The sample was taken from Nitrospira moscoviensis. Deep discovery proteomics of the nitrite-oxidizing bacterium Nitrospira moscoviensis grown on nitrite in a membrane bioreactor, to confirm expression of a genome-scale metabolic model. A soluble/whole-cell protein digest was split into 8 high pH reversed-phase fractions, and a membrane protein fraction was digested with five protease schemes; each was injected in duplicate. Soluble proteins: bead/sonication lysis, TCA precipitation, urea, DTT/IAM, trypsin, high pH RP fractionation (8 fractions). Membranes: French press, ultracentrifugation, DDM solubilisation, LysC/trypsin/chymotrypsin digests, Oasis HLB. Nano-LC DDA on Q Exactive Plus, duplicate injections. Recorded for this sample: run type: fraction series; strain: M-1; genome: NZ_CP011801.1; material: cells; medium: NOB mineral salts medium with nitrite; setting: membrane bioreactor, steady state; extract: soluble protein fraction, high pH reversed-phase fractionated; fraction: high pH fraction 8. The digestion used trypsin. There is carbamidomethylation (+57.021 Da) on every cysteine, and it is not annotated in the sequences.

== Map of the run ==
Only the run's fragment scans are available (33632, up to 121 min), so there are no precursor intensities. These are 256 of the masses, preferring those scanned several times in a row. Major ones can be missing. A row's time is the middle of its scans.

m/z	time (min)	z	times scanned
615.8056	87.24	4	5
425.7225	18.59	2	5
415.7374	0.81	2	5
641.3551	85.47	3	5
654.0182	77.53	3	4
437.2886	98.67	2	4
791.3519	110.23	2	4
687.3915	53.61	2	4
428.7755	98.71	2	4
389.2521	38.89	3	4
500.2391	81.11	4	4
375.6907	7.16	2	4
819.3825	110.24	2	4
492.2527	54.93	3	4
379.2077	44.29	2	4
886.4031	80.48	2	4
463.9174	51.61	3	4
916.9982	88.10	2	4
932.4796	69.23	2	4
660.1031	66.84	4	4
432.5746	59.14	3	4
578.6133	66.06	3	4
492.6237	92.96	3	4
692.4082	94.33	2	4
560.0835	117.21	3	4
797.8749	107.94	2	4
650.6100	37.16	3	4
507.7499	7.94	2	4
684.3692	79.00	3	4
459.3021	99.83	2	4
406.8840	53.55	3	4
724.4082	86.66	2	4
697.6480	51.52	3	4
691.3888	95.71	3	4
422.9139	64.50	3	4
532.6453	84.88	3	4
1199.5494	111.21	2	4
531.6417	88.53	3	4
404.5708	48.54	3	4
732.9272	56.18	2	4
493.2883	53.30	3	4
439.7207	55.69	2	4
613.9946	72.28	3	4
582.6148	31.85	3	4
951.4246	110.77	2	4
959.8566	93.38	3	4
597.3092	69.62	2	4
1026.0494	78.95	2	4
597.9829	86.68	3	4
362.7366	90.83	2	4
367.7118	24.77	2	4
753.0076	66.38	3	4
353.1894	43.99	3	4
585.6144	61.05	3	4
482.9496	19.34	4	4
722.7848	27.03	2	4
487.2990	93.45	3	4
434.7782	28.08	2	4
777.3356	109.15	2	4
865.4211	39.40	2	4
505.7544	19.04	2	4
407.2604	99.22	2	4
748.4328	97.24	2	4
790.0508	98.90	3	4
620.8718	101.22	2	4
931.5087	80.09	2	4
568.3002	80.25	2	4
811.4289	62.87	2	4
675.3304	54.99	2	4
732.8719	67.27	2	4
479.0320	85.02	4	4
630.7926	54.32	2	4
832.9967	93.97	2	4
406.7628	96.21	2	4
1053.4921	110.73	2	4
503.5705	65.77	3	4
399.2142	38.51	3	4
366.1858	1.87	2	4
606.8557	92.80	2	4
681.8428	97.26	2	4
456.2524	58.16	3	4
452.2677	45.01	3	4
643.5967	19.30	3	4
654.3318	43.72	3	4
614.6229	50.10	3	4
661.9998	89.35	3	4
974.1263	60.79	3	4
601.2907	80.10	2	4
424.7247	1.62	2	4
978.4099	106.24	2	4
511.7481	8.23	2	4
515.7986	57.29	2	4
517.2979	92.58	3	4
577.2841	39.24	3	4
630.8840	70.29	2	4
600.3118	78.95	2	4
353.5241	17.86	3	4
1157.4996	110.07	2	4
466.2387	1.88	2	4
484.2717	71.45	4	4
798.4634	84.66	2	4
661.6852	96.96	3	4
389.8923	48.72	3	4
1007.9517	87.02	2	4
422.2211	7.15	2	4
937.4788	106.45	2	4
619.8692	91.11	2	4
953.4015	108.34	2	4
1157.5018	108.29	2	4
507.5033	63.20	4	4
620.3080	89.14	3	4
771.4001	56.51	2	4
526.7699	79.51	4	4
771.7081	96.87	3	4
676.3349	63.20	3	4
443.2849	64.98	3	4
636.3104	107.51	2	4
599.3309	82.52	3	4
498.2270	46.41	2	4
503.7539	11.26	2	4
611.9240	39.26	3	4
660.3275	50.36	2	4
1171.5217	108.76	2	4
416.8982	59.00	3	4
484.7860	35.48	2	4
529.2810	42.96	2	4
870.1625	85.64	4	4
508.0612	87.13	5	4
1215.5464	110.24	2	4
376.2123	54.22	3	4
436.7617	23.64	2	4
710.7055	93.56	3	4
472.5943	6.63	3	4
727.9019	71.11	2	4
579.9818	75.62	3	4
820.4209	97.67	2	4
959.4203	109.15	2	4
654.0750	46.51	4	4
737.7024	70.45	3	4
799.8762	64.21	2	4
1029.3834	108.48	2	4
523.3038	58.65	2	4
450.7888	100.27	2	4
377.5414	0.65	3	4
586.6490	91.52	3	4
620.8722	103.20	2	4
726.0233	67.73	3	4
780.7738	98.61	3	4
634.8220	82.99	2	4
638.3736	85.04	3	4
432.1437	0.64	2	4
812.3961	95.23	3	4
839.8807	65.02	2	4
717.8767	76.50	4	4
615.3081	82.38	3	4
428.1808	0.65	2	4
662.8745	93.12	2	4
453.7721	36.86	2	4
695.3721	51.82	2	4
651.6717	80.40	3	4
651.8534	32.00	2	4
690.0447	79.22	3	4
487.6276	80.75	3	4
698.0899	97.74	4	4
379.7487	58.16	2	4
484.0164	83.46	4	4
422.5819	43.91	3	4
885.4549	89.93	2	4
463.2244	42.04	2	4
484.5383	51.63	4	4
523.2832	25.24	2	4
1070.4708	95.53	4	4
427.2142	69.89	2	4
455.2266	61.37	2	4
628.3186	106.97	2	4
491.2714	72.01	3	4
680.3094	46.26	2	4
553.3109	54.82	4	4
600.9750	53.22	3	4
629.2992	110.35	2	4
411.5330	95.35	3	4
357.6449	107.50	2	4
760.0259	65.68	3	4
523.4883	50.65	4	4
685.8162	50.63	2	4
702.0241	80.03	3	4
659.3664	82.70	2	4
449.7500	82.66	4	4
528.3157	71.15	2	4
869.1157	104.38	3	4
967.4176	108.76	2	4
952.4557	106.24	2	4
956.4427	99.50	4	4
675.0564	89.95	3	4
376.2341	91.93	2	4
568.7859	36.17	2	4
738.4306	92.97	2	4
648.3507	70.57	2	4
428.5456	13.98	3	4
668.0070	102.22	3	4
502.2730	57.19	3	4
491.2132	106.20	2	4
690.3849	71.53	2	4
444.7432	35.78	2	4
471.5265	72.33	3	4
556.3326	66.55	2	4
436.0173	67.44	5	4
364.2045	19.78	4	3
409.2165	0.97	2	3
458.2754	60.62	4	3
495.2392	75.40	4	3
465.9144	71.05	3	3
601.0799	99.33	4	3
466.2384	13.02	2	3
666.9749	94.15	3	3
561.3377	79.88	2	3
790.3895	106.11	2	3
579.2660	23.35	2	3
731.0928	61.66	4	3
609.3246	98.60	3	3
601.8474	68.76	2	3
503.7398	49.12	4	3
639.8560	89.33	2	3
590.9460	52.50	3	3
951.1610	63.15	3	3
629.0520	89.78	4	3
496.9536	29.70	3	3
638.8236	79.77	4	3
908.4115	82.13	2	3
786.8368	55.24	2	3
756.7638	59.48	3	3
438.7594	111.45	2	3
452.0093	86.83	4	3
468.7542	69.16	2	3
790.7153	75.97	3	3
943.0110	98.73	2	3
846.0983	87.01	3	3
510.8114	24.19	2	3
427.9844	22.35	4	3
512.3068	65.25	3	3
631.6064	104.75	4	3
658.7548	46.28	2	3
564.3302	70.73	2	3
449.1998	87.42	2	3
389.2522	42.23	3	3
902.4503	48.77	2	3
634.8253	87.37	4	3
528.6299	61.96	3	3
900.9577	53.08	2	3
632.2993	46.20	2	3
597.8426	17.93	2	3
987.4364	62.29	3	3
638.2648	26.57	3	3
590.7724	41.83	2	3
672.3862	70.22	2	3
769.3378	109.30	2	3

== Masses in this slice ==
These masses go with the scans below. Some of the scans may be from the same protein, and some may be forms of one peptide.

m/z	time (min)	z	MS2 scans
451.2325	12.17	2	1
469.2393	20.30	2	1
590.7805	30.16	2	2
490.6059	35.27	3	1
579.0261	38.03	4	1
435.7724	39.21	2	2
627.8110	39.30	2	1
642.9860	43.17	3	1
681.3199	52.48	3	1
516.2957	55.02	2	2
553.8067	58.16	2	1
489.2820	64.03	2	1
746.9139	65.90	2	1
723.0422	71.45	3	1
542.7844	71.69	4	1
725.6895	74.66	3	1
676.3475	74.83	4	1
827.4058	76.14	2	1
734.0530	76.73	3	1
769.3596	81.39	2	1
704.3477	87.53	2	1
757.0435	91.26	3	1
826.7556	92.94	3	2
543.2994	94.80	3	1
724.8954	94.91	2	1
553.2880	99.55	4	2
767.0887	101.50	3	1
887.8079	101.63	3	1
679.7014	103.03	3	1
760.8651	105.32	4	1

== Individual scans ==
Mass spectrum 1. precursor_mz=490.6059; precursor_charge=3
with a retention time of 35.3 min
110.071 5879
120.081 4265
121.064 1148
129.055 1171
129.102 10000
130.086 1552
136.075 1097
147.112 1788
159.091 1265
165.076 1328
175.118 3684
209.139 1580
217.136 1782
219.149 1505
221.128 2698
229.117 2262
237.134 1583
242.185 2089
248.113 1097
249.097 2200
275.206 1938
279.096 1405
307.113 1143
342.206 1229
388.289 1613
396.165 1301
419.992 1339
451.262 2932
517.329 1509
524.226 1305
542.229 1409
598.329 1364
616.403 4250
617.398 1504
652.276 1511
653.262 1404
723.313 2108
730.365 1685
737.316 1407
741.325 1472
Matched peaks:
110.07 immonium H
120.08 immonium F
129.10 y(1)-H2O+
130.09 y(1)-NH3+
147.11 y(1)+
229.12 internal VE
242.19 internal LK
248.11 b(2)-H2O+
249.10 b(2)-NH3+
275.21 y(2)+
388.29 y(3)+
396.17 b(3)-NH3+
517.33 y(4)+
524.23 b(4)-H2O+
542.23 b(4)+
616.40 y(5)+
652.28 b(5)-H2O+
653.26 b(5)-NH3+
723.31 b(6)-H2O+
741.33 b(6)+
Putative IDs:
1. QHFEQAIVELKK [very high]
Protein: Uncharacterized protein (NITMOv2_0971, A0A0K2G8Y3)

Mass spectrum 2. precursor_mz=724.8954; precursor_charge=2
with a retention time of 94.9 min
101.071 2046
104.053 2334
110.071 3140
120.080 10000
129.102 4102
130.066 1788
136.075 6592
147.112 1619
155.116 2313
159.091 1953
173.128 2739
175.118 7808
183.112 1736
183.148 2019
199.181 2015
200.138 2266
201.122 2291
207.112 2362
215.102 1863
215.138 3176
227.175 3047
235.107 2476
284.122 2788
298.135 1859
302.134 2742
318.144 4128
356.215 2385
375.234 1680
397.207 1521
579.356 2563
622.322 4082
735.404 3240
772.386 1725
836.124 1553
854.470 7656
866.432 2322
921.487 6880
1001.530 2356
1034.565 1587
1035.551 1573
Matched peaks:
136.08 immonium Y
159.09 immonium W
175.12 y(1)+
215.10 b(2)+
284.12 b(3)-H2O+
302.13 b(3)+
397.21 b(4)-H2O+
622.32 y(5)+
735.40 y(6)+
921.49 y(7)+
1034.57 y(8)+
Putative IDs:
1. VDSLLWLGNIYR [very high]
Protein: Uncharacterized protein (NITMOv2_0971, A0A0K2G8Y3)

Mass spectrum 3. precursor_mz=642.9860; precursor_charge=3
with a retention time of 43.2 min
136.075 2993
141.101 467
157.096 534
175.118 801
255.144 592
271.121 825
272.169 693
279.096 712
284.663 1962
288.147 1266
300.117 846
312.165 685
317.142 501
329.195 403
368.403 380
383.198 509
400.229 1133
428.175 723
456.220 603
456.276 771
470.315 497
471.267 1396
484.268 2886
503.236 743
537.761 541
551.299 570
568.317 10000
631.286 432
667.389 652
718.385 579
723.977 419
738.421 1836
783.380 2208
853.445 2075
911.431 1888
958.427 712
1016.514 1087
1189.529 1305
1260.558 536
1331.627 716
Matched peaks:
136.08 immonium Y
175.12 y(1)+
255.14 y(2)-NH3+
271.12 b(2)-NH3+
272.17 y(2)+
279.10 internal YD
284.66 y(6)++
288.15 b(2)+
300.12 internal PSD
312.17 y(3)-NH3+
329.20 y(3)+
383.20 y(4)-NH3+
400.23 y(4)+
428.18 internal PSDQ
456.22 b(8)++
456.28 a(4)+
471.27 y(5)+
484.27 b(4)+
537.76 b(9)++
551.30 y(6)-NH3+
568.32 y(6)+
667.39 y(7)+
738.42 y(8)+
783.38 b(7)+
853.45 y(9)+
911.43 b(8)+
1016.51 y(10)+
1189.53 b(10)+
1260.56 b(11)+
Putative IDs:
1. MRPVPSDQYDAVPAAGPR [very high]
Protein: Phosphate-starvation-inducible E (NITMOv2_2985, A0A0K2GEK3)

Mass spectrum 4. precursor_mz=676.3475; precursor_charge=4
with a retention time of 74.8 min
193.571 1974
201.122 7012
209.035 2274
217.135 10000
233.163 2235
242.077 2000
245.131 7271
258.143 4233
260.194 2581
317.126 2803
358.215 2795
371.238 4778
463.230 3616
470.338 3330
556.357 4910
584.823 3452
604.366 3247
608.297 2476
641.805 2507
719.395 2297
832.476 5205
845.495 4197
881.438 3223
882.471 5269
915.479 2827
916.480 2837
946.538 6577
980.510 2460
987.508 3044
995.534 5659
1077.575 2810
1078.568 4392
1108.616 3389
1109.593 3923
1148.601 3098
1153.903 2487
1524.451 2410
Matched peaks: none
Putative IDs: not identified

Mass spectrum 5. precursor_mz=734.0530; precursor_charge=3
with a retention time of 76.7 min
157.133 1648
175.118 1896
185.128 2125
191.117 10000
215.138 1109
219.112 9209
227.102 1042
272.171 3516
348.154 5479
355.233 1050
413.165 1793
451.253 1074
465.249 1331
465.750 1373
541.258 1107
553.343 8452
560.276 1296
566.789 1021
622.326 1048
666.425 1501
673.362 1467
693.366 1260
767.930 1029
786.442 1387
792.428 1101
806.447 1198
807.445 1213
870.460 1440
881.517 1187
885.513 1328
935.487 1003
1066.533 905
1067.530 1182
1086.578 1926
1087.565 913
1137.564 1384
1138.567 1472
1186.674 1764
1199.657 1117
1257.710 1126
Matched peaks:
175.12 y(1)+
792.43 y(13)++
1086.58 b(11)+
Putative IDs:
1. LGAFLDALPSTHRWALEFR [low]
Protein: DUF72 domain-containing protein (NITMOv2_0700, A0A0K2G837), if the peptide is right

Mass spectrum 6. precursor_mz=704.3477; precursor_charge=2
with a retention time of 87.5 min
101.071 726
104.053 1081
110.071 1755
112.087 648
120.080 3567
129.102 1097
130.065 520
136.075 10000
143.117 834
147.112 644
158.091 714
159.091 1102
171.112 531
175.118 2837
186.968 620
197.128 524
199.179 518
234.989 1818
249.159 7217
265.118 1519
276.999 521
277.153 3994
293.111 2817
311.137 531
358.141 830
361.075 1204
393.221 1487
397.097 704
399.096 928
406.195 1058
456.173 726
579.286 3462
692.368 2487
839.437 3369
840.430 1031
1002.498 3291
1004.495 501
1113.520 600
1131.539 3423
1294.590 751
Matched peaks:
112.09 immonium R-NH3
120.08 immonium F
136.08 immonium Y
143.12 internal LG-CO
158.09 y(1)-NH3+
171.11 internal LG
175.12 y(1)+
249.16 a(2)+
265.12 internal YE-CO
277.15 b(2)+
293.11 internal YE
311.14 internal YF
393.22 y(3)+
406.20 b(3)+
456.17 internal YEY
579.29 y(5)+
692.37 y(6)+
839.44 y(7)+
1002.50 y(8)+
1113.52 y(9)-H2O+
1131.54 y(9)+
1294.59 y(10)+
Putative IDs:
1. IYEYFLGEFAR [very high]
Protein: site-specific DNA-methyltransferase (adenine-specific) (NITMOv2_1459, A0A0K2GA90)

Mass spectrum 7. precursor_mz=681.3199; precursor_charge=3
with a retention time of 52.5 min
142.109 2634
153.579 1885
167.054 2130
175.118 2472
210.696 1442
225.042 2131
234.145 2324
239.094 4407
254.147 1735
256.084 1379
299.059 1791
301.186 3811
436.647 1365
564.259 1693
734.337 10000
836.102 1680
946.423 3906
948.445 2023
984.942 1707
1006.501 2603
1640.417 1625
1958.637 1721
Matched peaks:
234.15 y(2)+
734.34 b(6)+
946.42 b(8)+
948.45 y(10)+
Putative IDs:
1. LYRGEDPDFTLGGADAESK picked at isotope +1 [low]
Protein: site-specific DNA-methyltransferase (adenine-specific) (NITMOv2_1459, A0A0K2GA90), if the peptide is right

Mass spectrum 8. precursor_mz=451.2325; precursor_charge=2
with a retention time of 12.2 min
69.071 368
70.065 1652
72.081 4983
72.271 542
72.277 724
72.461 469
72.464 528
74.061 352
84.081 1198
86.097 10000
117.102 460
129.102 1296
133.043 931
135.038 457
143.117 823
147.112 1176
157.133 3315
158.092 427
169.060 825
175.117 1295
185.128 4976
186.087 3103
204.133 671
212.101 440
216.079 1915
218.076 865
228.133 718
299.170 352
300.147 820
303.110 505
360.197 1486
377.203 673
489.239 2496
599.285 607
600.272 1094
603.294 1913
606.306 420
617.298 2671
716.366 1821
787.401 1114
Matched peaks:
70.07 immonium P
74.06 immonium T
84.08 immonium K-NH3
86.10 immonium L/I
129.10 y(1)-H2O+
147.11 y(1)+
158.09 a(2)+
169.06 b(2)-NH3+
186.09 b(2)+
299.17 b(3)+
377.20 y(3)+
603.29 y(5)+
Putative IDs:
1. ANLPETEK [high]
Protein: Uncharacterized protein (NITMOv2_0971, A0A0K2G8Y3)
Probably mixed in: IAVQEANR (2+, m/z 450.75): y(1)+ 175.12, b(2)+ 185.13, y(3)+ 360.20, y(4)+ 489.24, y(5)+ 617.30, y(6)+ 716.37, y(7)+ 787.40

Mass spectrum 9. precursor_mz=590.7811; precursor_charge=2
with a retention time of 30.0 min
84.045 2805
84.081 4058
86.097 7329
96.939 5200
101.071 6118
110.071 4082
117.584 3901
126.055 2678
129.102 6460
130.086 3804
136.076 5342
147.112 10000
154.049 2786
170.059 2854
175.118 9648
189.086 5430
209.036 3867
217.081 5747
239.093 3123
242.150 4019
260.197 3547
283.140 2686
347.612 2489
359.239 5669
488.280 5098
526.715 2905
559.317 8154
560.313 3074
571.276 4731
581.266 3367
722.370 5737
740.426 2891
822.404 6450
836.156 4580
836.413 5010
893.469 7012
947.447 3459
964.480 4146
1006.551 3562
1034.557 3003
Matched peaks:
84.05 immonium E-H2O
86.10 immonium L/I
101.07 immonium Q
136.08 immonium Y
175.12 y(1)+
189.09 a(2)+
217.08 b(2)+
359.24 y(3)+
488.28 y(4)+
559.32 y(5)+
836.41 y(7)+
947.45 y(8)-NH3+
964.48 y(8)+
Putative IDs:
1. SEQNYAEAIR [very high]
Protein: Uncharacterized protein (NITMOv2_0971, A0A0K2G8Y3)

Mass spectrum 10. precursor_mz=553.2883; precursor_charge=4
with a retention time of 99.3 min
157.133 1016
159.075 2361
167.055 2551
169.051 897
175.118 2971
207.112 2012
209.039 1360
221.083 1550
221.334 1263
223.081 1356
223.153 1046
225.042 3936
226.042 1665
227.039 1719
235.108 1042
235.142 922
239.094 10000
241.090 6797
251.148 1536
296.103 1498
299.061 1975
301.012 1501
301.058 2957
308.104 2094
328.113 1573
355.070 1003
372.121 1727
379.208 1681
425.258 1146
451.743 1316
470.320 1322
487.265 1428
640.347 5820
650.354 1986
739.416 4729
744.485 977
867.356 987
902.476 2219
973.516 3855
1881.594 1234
Matched peaks:
159.08 b(2)+
175.12 y(1)+
328.11 internal PDD
379.21 internal LQH
425.26 y(3)+
451.74 y(7)++
487.27 y(8)++
640.35 y(5)+
650.35 b(6)+
739.42 y(6)+
902.48 y(7)+
973.52 y(8)+
Putative IDs:
1. SALQHLPDDFIAYVSQHLR [high]
Protein: TnsA endonuclease (NITMOv2_0120, A0A0K2G6K3)

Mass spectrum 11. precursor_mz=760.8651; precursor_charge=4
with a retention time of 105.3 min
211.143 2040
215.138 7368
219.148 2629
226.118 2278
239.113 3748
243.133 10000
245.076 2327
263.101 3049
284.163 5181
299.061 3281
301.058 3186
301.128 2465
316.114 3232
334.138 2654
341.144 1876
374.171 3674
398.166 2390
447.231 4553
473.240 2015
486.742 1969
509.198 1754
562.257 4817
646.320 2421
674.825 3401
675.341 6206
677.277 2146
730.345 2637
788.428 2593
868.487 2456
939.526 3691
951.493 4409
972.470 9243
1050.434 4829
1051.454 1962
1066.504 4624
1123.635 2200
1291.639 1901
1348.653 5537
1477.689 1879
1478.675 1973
Matched peaks:
215.14 a(2)+
226.12 internal PQ
243.13 b(2)+
245.08 internal DE
263.10 internal FD
301.13 internal YH
316.11 internal DEA
334.14 internal AFD
341.14 internal PQD
374.17 b(3)+
398.17 internal GPQD
447.23 y(3)+
473.24 b(4)+
562.26 y(4)+
646.32 y(10)++
674.83 y(11)++
675.34 y(5)+
730.35 y(12)-H2O++
788.43 y(6)+
951.49 y(7)+
1050.43 b(9)+
1066.50 y(8)+
1291.64 y(10)+
1348.65 y(11)+
1477.69 y(12)+
Putative IDs:
1. LEMVDEAFDVLSTIEGPQDYLLDYHK [very high]
Protein: Uncharacterized protein (NITMOv2_0971, A0A0K2G8Y3)

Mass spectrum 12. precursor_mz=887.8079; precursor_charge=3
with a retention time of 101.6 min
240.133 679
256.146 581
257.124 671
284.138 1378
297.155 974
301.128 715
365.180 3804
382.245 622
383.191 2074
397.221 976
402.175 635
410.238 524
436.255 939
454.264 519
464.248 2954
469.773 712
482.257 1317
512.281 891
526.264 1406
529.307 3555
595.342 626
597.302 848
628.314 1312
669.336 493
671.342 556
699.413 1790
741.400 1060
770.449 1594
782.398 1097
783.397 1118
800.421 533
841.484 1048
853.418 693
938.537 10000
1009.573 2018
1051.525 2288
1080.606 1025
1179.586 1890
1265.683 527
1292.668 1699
Matched peaks:
240.13 internal AAP
257.12 internal AGQ
284.14 internal PW
297.16 internal PAAG
301.13 b(2)+
397.22 internal LPW
402.18 b(3)+
410.24 internal PAAGI
469.77 y(10)++
512.28 y(5)-NH3+
526.26 internal PWLE
529.31 y(5)+
597.30 internal PWLEA
669.34 b(6)-H2O+
699.41 y(7)+
770.45 y(8)+
783.40 b(7)-NH3+
800.42 b(7)+
841.48 y(9)+
938.54 y(10)+
1009.57 y(11)+
1080.61 y(12)+
1265.68 y(14)+
Putative IDs:
1. WNTLTALPWLEAGQAAPAAGIPASVR [high]
Protein: Uncharacterized protein (NITMOv2_0971, A0A0K2G8Y3)

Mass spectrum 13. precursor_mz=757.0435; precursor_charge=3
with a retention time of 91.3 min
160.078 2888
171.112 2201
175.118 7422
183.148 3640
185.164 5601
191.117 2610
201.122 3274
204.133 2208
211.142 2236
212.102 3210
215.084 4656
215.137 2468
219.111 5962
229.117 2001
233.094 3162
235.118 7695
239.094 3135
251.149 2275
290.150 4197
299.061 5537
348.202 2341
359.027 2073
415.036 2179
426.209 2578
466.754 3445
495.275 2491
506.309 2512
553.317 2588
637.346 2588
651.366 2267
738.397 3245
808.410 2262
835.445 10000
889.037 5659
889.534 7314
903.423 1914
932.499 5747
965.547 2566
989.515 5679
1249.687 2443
Matched peaks:
175.12 y(1)+
215.08 b(2)-H2O+
233.09 b(2)+
348.20 internal PHL
466.75 y(8)++
506.31 y(4)+
637.35 y(5)+
738.40 y(6)+
808.41 b(7)-H2O+
835.45 y(7)+
932.50 y(8)+
989.52 y(9)+
Putative IDs:
1. MTVPHLFPNQDGPPTMALFR [high]
Protein: Uncharacterized protein (NITMOv2_3710, A0A0K2GHJ6)

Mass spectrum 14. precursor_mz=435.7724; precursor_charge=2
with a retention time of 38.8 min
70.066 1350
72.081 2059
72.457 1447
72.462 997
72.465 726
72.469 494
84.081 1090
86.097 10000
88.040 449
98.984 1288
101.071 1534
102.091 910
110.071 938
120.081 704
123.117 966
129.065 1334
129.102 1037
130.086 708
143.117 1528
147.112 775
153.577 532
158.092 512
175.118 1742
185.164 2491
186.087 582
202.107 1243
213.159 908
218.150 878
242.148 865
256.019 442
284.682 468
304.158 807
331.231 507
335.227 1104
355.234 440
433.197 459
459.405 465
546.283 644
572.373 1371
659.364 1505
Matched peaks:
84.08 immonium K-NH3
86.10 immonium L/I
101.07 a(2)+
129.07 b(2)+
129.10 y(1)-H2O+
130.09 y(1)-NH3+
147.11 y(1)+
158.09 a(3)+
186.09 b(3)+
218.15 y(2)+
242.15 internal AGL
331.23 y(3)+
355.23 internal LGLA
572.37 y(6)+
Putative IDs:
1. GAGLGLAIAK [very high]
Protein: histidine kinase (NITMOv2_1865, A0A0K2GBF4)

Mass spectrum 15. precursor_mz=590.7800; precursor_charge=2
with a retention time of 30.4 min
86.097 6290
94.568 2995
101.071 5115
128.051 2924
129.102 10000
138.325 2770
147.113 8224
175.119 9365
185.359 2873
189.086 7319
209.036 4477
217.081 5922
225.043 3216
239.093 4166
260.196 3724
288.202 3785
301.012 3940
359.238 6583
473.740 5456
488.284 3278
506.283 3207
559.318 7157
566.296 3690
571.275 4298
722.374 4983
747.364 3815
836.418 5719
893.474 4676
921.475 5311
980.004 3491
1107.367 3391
Same precursor as scan 9 and at about the same time. Shared peaks include scan 9's b(2)+, y(1)+, y(3)+, y(4)+, y(5)+ and y(7)+.
Matched peaks:
86.10 immonium L/I
101.07 immonium Q
175.12 y(1)+
189.09 a(2)+
217.08 b(2)+
288.20 y(2)+
359.24 y(3)+
473.74 y(8)-H2O++
488.28 y(4)+
559.32 y(5)+
722.37 y(6)+
836.42 y(7)+
Putative IDs:
1. SEQNYAEAIR [very high]
Protein: Uncharacterized protein (NITMOv2_0971, A0A0K2G8Y3)

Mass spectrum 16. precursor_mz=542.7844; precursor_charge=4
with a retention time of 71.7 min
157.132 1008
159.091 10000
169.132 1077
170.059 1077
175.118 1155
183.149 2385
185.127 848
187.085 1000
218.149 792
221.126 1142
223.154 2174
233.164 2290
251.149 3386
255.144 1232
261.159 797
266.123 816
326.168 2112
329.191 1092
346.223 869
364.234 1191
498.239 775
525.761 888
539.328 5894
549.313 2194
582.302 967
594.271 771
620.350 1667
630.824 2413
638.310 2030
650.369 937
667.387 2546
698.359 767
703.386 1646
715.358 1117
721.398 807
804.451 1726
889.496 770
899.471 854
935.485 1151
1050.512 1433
Matched peaks:
157.13 internal LA-CO
159.09 immonium W
175.12 y(1)+
185.13 internal LA
223.15 a(2)+
251.15 b(2)+
255.14 y(2)-NH3+
266.12 internal HQ
326.17 internal PLD
329.19 y(3)+
346.22 b(3)-H2O+
364.23 b(3)+
525.76 y(9)++
539.33 y(5)+
549.31 b(5)+
582.30 y(10)++
594.27 internal PLDMH
620.35 b(6)+
630.82 y(11)++
667.39 y(6)+
703.39 b(7)-H2O+
715.36 y(12)-NH3++
721.40 b(7)+
804.45 y(7)+
935.49 y(8)+
1050.51 y(9)+
Putative IDs:
1. HLLANATWPLDMHQPLGPR picked at isotope +1 [very high]
Protein: TnsA endonuclease (NITMOv2_0120, A0A0K2G6K3)

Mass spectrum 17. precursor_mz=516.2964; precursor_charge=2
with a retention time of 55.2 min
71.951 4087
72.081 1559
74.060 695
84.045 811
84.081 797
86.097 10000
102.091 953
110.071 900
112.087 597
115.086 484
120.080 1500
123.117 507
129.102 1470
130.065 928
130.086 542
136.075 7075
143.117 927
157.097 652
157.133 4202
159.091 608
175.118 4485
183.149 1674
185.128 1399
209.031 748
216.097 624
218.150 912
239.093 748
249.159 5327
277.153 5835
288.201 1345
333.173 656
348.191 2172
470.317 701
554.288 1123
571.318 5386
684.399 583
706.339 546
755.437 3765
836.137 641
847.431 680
Matched peaks:
86.10 immonium L/I
112.09 immonium R-NH3
136.08 immonium Y
157.13 internal LA-CO
175.12 y(1)+
185.13 internal LA
249.16 a(2)+
277.15 b(2)+
348.19 b(3)+
554.29 y(5)-NH3+
571.32 y(5)+
684.40 y(6)+
755.44 y(7)+
Putative IDs:
1. YLAIPLADR [very high]
Protein: Putative Cytochrome c (NITMOv2_0573, A0A0K2G829)

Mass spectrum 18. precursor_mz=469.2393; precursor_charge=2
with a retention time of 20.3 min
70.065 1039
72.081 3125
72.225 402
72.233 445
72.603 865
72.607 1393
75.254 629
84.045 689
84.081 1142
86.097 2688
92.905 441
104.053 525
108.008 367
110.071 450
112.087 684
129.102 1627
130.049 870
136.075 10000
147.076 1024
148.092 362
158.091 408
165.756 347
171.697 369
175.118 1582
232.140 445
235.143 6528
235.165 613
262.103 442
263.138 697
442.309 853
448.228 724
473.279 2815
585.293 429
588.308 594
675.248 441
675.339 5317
Matched peaks:
72.08 immonium V
84.05 immonium Q-NH3
86.10 immonium L/I
112.09 immonium R-NH3
136.08 immonium Y
158.09 y(1)-NH3+
175.12 y(1)+
232.14 y(2)+
235.14 a(2)+
263.14 b(2)+
473.28 y(4)+
588.31 y(5)+
675.34 y(6)+
Putative IDs:
1. YVSDLQGR [very high]
Protein: TnsA endonuclease (NITMOv2_0120, A0A0K2G6K3)

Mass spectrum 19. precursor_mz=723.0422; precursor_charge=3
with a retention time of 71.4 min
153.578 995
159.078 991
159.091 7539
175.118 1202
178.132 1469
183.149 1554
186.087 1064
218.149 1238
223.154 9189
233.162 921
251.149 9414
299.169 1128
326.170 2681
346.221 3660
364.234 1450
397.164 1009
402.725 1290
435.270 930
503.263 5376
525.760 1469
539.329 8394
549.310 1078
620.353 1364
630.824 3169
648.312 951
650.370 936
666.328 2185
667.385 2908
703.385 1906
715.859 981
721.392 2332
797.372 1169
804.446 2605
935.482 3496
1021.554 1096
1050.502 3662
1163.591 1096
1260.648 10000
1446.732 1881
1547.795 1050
Matched peaks:
159.09 immonium W
175.12 y(1)+
186.09 internal AN
223.15 a(2)+
251.15 b(2)+
299.17 internal LAN
326.17 internal PLD
346.22 b(3)-H2O+
364.23 b(3)+
397.16 internal MHQ
402.73 y(7)++
435.27 b(4)+
525.76 y(9)++
539.33 y(5)+
549.31 b(5)+
620.35 b(6)+
630.82 y(11)++
650.37 y(6)-NH3+
667.39 y(6)+
703.39 b(7)-H2O+
721.39 b(7)+
804.45 y(7)+
935.48 y(8)+
1050.50 y(9)+
1163.59 y(10)+
1260.65 y(11)+
1446.73 y(12)+
1547.80 y(13)+
Putative IDs:
1. HLLANATWPLDMHQPLGPR [very high]
Protein: TnsA endonuclease (NITMOv2_0120, A0A0K2G6K3)

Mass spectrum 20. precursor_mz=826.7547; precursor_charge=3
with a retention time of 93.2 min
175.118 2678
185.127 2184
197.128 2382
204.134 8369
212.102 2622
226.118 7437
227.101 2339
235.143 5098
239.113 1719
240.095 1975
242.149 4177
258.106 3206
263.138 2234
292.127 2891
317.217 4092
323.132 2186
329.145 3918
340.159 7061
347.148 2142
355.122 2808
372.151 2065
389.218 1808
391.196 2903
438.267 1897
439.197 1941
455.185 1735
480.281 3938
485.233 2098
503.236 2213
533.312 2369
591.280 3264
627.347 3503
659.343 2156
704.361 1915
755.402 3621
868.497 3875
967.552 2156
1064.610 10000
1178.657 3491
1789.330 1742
Matched peaks:
185.13 internal AL
197.13 internal PV
204.13 y(2)+
212.10 internal NP
226.12 internal PQ
235.14 a(2)+
240.10 internal QE-H2O
242.15 internal LQ
258.11 internal QE
263.14 b(2)+
292.13 internal YQ
317.22 y(3)+
329.15 internal QEA
340.16 internal PQN
372.15 internal QQD
389.22 internal LQF
391.20 b(3)+
438.27 internal PVLQ
439.20 internal QFY
455.19 internal DPQN
480.28 y(4)+
485.23 internal LQQD
591.28 b(5)+
627.35 y(5)+
704.36 b(6)+
755.40 y(6)+
868.50 y(7)+
967.55 y(8)+
1064.61 y(9)+
1178.66 y(10)+
Putative IDs:
1. VYQEALQQDPQNPVLQFYLGK [very high]
Protein: Uncharacterized protein (NITMOv2_0971, A0A0K2G8Y3)

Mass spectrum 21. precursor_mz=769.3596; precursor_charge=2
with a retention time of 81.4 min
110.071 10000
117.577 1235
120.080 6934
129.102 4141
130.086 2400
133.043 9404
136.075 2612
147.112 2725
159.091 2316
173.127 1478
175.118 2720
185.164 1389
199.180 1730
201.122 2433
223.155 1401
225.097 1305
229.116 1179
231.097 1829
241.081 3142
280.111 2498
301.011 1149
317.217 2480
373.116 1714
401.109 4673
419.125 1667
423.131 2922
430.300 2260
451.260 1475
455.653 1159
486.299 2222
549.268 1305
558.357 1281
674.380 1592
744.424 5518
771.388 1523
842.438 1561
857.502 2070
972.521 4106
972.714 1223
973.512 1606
Matched peaks:
120.08 immonium F
129.10 y(1)-H2O+
130.09 y(1)-NH3+
133.04 immonium C(cam)
147.11 y(1)+
231.10 a(2)+
241.08 b(2)-H2O+
317.22 y(3)+
401.11 b(3)-H2O+
419.13 b(3)+
423.13 internal CFD
430.30 y(4)+
558.36 y(5)+
744.42 y(7)+
857.50 y(8)+
972.52 y(9)+
Putative IDs:
1. EECFDIADQLGIK [very high]
Protein: TnsA endonuclease (NITMOv2_0120, A0A0K2G6K3)

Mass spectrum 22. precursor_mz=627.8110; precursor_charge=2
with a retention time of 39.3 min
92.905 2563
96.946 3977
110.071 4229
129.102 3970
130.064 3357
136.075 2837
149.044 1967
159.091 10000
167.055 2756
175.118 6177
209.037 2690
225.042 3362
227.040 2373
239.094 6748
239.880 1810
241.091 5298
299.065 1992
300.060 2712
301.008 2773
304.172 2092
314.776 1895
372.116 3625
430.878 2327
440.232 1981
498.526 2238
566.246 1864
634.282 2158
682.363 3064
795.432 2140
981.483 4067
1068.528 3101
Matched peaks:
110.07 immonium H
159.09 immonium W
175.12 y(1)+
440.23 y(3)+
682.36 y(5)+
795.43 y(6)+
981.48 y(8)+
1068.53 y(9)+
Putative IDs:
1. WSDALEIQHR [very high]
Protein: Uncharacterized protein (NITMOv2_0971, A0A0K2G8Y3)

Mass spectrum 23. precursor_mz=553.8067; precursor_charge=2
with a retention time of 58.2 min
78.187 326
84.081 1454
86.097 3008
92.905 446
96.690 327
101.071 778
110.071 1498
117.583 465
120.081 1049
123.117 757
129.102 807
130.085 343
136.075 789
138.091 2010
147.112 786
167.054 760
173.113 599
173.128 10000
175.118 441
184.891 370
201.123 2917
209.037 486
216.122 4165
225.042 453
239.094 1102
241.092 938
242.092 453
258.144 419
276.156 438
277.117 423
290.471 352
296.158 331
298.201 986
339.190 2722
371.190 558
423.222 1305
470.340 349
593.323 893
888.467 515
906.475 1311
Matched peaks:
84.08 immonium K-NH3
86.10 immonium L/I
120.08 immonium F
129.10 y(1)-H2O+
130.09 y(1)-NH3+
147.11 y(1)+
173.13 a(2)+
201.12 b(2)+
258.14 y(2)-H2O+
276.16 y(2)+
277.12 internal FE
371.19 internal EAIG
423.22 y(3)+
593.32 y(5)+
Putative IDs:
1. TVEAIGLFEK [very high]
Protein: Uncharacterized protein (NITMOv2_0971, A0A0K2G8Y3)

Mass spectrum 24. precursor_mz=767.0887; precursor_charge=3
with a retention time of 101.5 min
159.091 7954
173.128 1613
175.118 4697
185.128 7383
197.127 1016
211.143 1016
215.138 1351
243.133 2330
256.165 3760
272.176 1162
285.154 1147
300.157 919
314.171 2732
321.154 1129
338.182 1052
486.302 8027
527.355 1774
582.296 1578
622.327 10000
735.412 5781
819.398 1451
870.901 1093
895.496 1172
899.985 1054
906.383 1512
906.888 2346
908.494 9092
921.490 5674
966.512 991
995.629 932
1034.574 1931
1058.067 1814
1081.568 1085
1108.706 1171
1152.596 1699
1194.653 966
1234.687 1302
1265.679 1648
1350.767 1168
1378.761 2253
Relative to scan 2, the neutral mass is about 850.47 Da heavier. Shared peaks include that scan's y(1)+, y(5)+, y(6)+, y(7)+ and y(8)+. Shifted by that mass: that scan's b(3)+ to 1152.60 (b(11)+ here).
Matched peaks:
159.09 immonium W
175.12 y(1)+
185.13 b(2)+
256.17 b(3)+
285.15 internal LGN
321.15 y(2)-NH3+
338.18 y(2)+
582.30 internal PNRVD
622.33 y(5)+
735.41 y(6)+
899.99 y(15)-NH3++
908.49 y(15)++
921.49 y(7)+
1034.57 y(8)+
1058.07 y(18)++
1152.60 b(11)+
1234.69 y(10)+
1265.68 b(12)+
1350.77 a(13)+
1378.76 b(13)+
Putative IDs:
1. ALAIDPNRVDSLLWLGNIYR [very high]
Protein: Uncharacterized protein (NITMOv2_0971, A0A0K2G8Y3)

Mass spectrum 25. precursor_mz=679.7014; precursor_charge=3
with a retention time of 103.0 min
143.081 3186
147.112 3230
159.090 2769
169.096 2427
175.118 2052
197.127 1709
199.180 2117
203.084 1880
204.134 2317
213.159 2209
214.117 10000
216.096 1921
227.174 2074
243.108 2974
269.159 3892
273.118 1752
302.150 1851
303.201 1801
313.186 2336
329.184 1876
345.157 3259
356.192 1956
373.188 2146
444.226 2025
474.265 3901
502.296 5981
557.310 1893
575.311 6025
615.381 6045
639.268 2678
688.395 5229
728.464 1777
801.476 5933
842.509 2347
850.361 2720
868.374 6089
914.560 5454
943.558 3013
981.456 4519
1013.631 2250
Matched peaks:
147.11 y(1)+
243.11 internal GNA
356.19 internal IGNA
502.30 y(5)+
615.38 y(6)+
639.27 b(6)+
728.46 y(7)+
842.51 y(8)+
850.36 b(8)-H2O+
868.37 b(8)+
943.56 y(9)+
981.46 b(9)+
Putative IDs:
1. ADSDHLTQILTNLIGNAIK [very high]
Protein: histidine kinase (NITMOv2_1865, A0A0K2GBF4)
Probably mixed in: AAAMVLIITGNVGK (2+, m/z 679.39): b(2)+ 143.08, y(2)+ 204.13, b(3)+ 214.12, y(3)+ 303.20, b(4)+ 345.16, b(5)+ 444.23, y(5)+ 474.27, b(6)+ 557.31, y(6)+ 575.31, y(7)+ 688.40, y(8)+ 801.48, y(9)+ 914.56, y(10)+ 1013.63

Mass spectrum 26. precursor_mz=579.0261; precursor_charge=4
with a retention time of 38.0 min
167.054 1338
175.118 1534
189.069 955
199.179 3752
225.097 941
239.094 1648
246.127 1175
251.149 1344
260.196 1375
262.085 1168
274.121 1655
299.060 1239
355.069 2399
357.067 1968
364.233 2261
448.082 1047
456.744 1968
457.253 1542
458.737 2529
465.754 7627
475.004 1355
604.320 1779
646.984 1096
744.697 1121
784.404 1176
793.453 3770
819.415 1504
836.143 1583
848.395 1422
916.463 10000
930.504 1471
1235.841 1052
Matched peaks:
175.12 y(1)+
246.13 a(2)+
274.12 b(2)+
458.74 y(9)++
604.32 y(5)+
646.98 y(18)+++
819.42 y(8)+
916.46 y(9)+
Putative IDs:
1. LCTPCDHIGSQKPGSAMQVAR [high]
Protein: TnsA endonuclease (NITMOv2_0120, A0A0K2G6K3)

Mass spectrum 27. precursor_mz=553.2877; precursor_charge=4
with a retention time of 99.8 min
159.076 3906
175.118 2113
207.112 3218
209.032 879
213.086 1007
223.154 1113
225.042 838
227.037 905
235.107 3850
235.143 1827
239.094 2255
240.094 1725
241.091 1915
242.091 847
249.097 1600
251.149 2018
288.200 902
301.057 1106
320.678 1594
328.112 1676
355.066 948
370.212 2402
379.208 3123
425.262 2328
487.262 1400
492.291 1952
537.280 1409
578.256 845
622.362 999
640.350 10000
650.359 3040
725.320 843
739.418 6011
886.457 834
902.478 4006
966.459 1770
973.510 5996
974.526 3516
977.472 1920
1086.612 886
The same precursor as scan 10 and at about the same time. The peaks in common include scan 10's b(6)+, y(1)+, y(3)+, y(5)+, y(6)+, y(7)+, y(8)+ and y(8)++.
Matched peaks:
159.08 b(2)+
175.12 y(1)+
207.11 internal AY-CO
213.09 internal PD
223.15 internal HL-CO
235.11 internal AY
251.15 internal HL
288.20 y(2)+
320.68 y(5)++
328.11 internal PDD
370.21 y(6)++
379.21 internal LQH
425.26 y(3)+
487.26 y(8)++
492.29 internal LQHL
537.28 b(5)+
622.36 a(6)+
640.35 y(5)+
650.36 b(6)+
739.42 y(6)+
902.48 y(7)+
973.51 y(8)+
977.47 b(9)+
Putative IDs:
1. SALQHLPDDFIAYVSQHLR [very high]
Protein: TnsA endonuclease (NITMOv2_0120, A0A0K2G6K3)

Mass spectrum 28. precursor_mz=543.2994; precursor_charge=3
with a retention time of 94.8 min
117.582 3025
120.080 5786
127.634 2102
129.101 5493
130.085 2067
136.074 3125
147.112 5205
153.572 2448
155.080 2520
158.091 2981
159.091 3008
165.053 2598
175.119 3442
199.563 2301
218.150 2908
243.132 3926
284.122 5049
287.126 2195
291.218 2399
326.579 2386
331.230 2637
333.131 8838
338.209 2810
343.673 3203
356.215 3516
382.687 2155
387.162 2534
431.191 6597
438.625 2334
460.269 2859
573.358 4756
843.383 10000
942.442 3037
Matched peaks:
129.10 y(1)-H2O+
130.09 y(1)-NH3+
147.11 y(1)+
218.15 y(2)+
331.23 y(3)+
338.21 internal LLE-H2O
356.22 internal LLE
387.16 internal DDR
460.27 y(4)+
573.36 y(5)+
843.38 b(7)+
942.44 b(8)+
Putative IDs:
1. VDDRDIEVLLELAK [very high]
Protein: Uncharacterized protein (NITMOv2_0971, A0A0K2G8Y3)

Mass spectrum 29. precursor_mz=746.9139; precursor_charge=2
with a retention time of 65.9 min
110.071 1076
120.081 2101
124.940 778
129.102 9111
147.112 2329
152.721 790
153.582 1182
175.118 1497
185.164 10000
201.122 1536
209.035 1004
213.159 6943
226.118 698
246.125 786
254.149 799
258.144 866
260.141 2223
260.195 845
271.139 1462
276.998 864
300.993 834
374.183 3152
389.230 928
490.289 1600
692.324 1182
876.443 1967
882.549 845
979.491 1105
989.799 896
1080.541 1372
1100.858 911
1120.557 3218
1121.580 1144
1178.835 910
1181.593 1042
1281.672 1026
Matched peaks:
120.08 immonium F
129.10 y(1)-H2O+
147.11 y(1)+
185.16 a(2)+
213.16 b(2)+
258.14 y(2)-H2O+
389.23 y(3)+
490.29 y(4)+
979.49 y(8)+
1080.54 y(9)+
1181.59 y(10)+
Putative IDs:
1. IVVTTDQFVTLEK [very high]
Protein: TnsA endonuclease (NITMOv2_0120, A0A0K2G6K3)

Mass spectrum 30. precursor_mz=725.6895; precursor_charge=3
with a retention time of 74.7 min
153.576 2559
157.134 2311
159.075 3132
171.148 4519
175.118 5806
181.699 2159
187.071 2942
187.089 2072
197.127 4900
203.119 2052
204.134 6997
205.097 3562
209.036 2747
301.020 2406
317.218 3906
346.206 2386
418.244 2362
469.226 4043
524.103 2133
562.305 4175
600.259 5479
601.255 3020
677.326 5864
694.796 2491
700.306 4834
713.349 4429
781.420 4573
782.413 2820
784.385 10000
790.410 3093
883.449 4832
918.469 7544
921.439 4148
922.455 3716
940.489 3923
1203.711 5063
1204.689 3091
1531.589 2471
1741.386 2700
Matched peaks:
159.08 internal TG
187.07 internal GE
203.12 a(2)+
204.13 y(2)+
317.22 y(3)+
469.23 b(4)+
562.31 y(5)+
600.26 b(5)+
677.33 y(6)+
713.35 b(6)+
784.39 b(7)+
790.41 y(7)+
883.45 b(8)+
918.47 y(9)+
922.46 y(18)++
Putative IDs:
1. MVTHMIAVGESTGALDNMLGK [very high]
Protein: Type IV pilus biogenesis protein PilC (pilC, A0A0K2G7Z0)

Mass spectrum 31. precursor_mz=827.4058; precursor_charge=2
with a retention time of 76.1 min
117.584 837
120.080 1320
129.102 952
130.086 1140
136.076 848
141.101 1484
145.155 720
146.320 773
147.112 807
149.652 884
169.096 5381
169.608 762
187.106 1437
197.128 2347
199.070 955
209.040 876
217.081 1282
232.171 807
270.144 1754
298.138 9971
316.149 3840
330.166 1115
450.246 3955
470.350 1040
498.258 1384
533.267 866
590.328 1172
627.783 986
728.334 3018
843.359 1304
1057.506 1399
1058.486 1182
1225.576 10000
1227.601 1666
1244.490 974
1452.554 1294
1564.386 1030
Matched peaks:
120.08 immonium F
136.08 immonium Y
169.10 b(2)-H2O+
187.11 b(2)+
199.07 internal SE-H2O
217.08 internal SE
270.14 internal PAT
298.14 b(3)-H2O+
316.15 b(3)+
330.17 internal SEI
450.25 y(4)+
728.33 y(6)+
843.36 y(7)+
1225.58 y(11)+
Putative IDs:
1. VSEIPATIDYDAFGR [very high]
Protein: site-specific DNA-methyltransferase (adenine-specific) (NITMOv2_1459, A0A0K2GA90)

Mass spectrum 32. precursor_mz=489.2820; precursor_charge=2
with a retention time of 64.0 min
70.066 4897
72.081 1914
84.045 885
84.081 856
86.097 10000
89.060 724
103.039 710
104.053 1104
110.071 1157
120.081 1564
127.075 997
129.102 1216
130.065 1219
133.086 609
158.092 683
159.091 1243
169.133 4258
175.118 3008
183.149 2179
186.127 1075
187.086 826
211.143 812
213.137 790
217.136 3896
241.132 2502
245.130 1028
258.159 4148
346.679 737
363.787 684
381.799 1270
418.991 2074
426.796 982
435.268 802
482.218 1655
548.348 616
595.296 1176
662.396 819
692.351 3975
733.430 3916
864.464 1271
Matched peaks:
86.10 immonium L/I
104.05 immonium M
120.08 immonium F
158.09 y(1)-NH3+
175.12 y(1)+
217.14 a(2)+
245.13 b(2)+
435.27 y(3)+
548.35 y(4)+
662.40 y(5)+
733.43 y(6)+
864.46 y(7)+
Putative IDs:
1. IMANLFLR [very high]
Protein: Uncharacterized protein (NITMOv2_0971, A0A0K2G8Y3)

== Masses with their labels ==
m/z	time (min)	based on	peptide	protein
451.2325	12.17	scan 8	ANLPETEK	Uncharacterized protein (A0A0K2G8Y3)
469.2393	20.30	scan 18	YVSDLQGR	TnsA endonuclease (A0A0K2G6K3)
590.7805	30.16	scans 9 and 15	SEQNYAEAIR	Uncharacterized protein (A0A0K2G8Y3)
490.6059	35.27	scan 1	QHFEQAIVELKK	Uncharacterized protein (A0A0K2G8Y3)
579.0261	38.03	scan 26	LCTPCDHIGSQKPGSAMQVAR	TnsA endonuclease (A0A0K2G6K3)
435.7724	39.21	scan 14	GAGLGLAIAK	histidine kinase (A0A0K2GBF4)
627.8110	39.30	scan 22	WSDALEIQHR	Uncharacterized protein (A0A0K2G8Y3)
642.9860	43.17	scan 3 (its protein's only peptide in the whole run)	MRPVPSDQYDAVPAAGPR	Phosphate-starvation-inducible E (A0A0K2GEK3) (rests on one peptide)
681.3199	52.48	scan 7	LYRGEDPDFTLGGADAESK picked at isotope +1 (uncertain)	site-specific DNA-methyltransferase (adenine-specific) (A0A0K2GA90), if the peptide is right
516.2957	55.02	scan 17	YLAIPLADR	Putative Cytochrome c (A0A0K2G829)
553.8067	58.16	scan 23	TVEAIGLFEK	Uncharacterized protein (A0A0K2G8Y3)
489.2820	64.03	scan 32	IMANLFLR	Uncharacterized protein (A0A0K2G8Y3)
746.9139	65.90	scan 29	IVVTTDQFVTLEK	TnsA endonuclease (A0A0K2G6K3)
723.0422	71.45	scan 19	HLLANATWPLDMHQPLGPR	TnsA endonuclease (A0A0K2G6K3)
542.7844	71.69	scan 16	HLLANATWPLDMHQPLGPR picked at isotope +1	TnsA endonuclease (A0A0K2G6K3)
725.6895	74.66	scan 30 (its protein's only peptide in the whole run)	MVTHMIAVGESTGALDNMLGK	pilC (rests on one peptide)
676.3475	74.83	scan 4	not assigned	-
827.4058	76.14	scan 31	VSEIPATIDYDAFGR	site-specific DNA-methyltransferase (adenine-specific) (A0A0K2GA90)
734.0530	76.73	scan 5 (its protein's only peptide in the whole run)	LGAFLDALPSTHRWALEFR (only a guess)	DUF72 domain-containing protein (A0A0K2G837), if the peptide is right (rests on one peptide)
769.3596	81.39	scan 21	EECFDIADQLGIK	TnsA endonuclease (A0A0K2G6K3)
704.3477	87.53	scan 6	IYEYFLGEFAR	site-specific DNA-methyltransferase (adenine-specific) (A0A0K2GA90)
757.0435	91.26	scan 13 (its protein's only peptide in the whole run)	MTVPHLFPNQDGPPTMALFR	Uncharacterized protein (A0A0K2GHJ6) (rests on one peptide)
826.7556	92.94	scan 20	VYQEALQQDPQNPVLQFYLGK	Uncharacterized protein (A0A0K2G8Y3)
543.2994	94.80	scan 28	VDDRDIEVLLELAK	Uncharacterized protein (A0A0K2G8Y3)
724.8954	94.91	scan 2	VDSLLWLGNIYR	Uncharacterized protein (A0A0K2G8Y3)
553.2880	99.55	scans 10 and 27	SALQHLPDDFIAYVSQHLR	TnsA endonuclease (A0A0K2G6K3)
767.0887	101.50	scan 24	ALAIDPNRVDSLLWLGNIYR	Uncharacterized protein (A0A0K2G8Y3)
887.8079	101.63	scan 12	WNTLTALPWLEAGQAAPAAGIPASVR	Uncharacterized protein (A0A0K2G8Y3)
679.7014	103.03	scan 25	ADSDHLTQILTNLIGNAIK	histidine kinase (A0A0K2GBF4)
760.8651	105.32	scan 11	LEMVDEAFDVLSTIEGPQDYLLDYHK	Uncharacterized protein (A0A0K2G8Y3)

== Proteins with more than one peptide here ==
- Scans 1, 2, 8, 9, 11, 12, 15, 20, 22, 23, 24, 28 and 32: 12 peptides of Uncharacterized protein (NITMOv2_0971, A0A0K2G8Y3). These scans cover residues 102-141, 149-162, 204-213, 217-224, 321-341, 346-379, 381-392 and 426-451 of its 465 residues.
- Scans 6 and 31: 2 peptides of site-specific DNA-methyltransferase (adenine-specific) (NITMOv2_1459, A0A0K2GA90). These scans cover residues 148-173 of its 548 residues. Scan 7 may belong here too.
- Scans 10, 16, 18, 19, 21, 26, 27 and 29: 6 peptides of TnsA endonuclease (NITMOv2_0120, A0A0K2G6K3). These scans cover residues 89-101, 112-124, 137-144, 189-207 and 219-258 of its 266 residues.
- Scans 14 and 25: 2 peptides of histidine kinase (NITMOv2_1865, A0A0K2GBF4). These scans cover residues 661-679 and 734-743 of its 779 residues.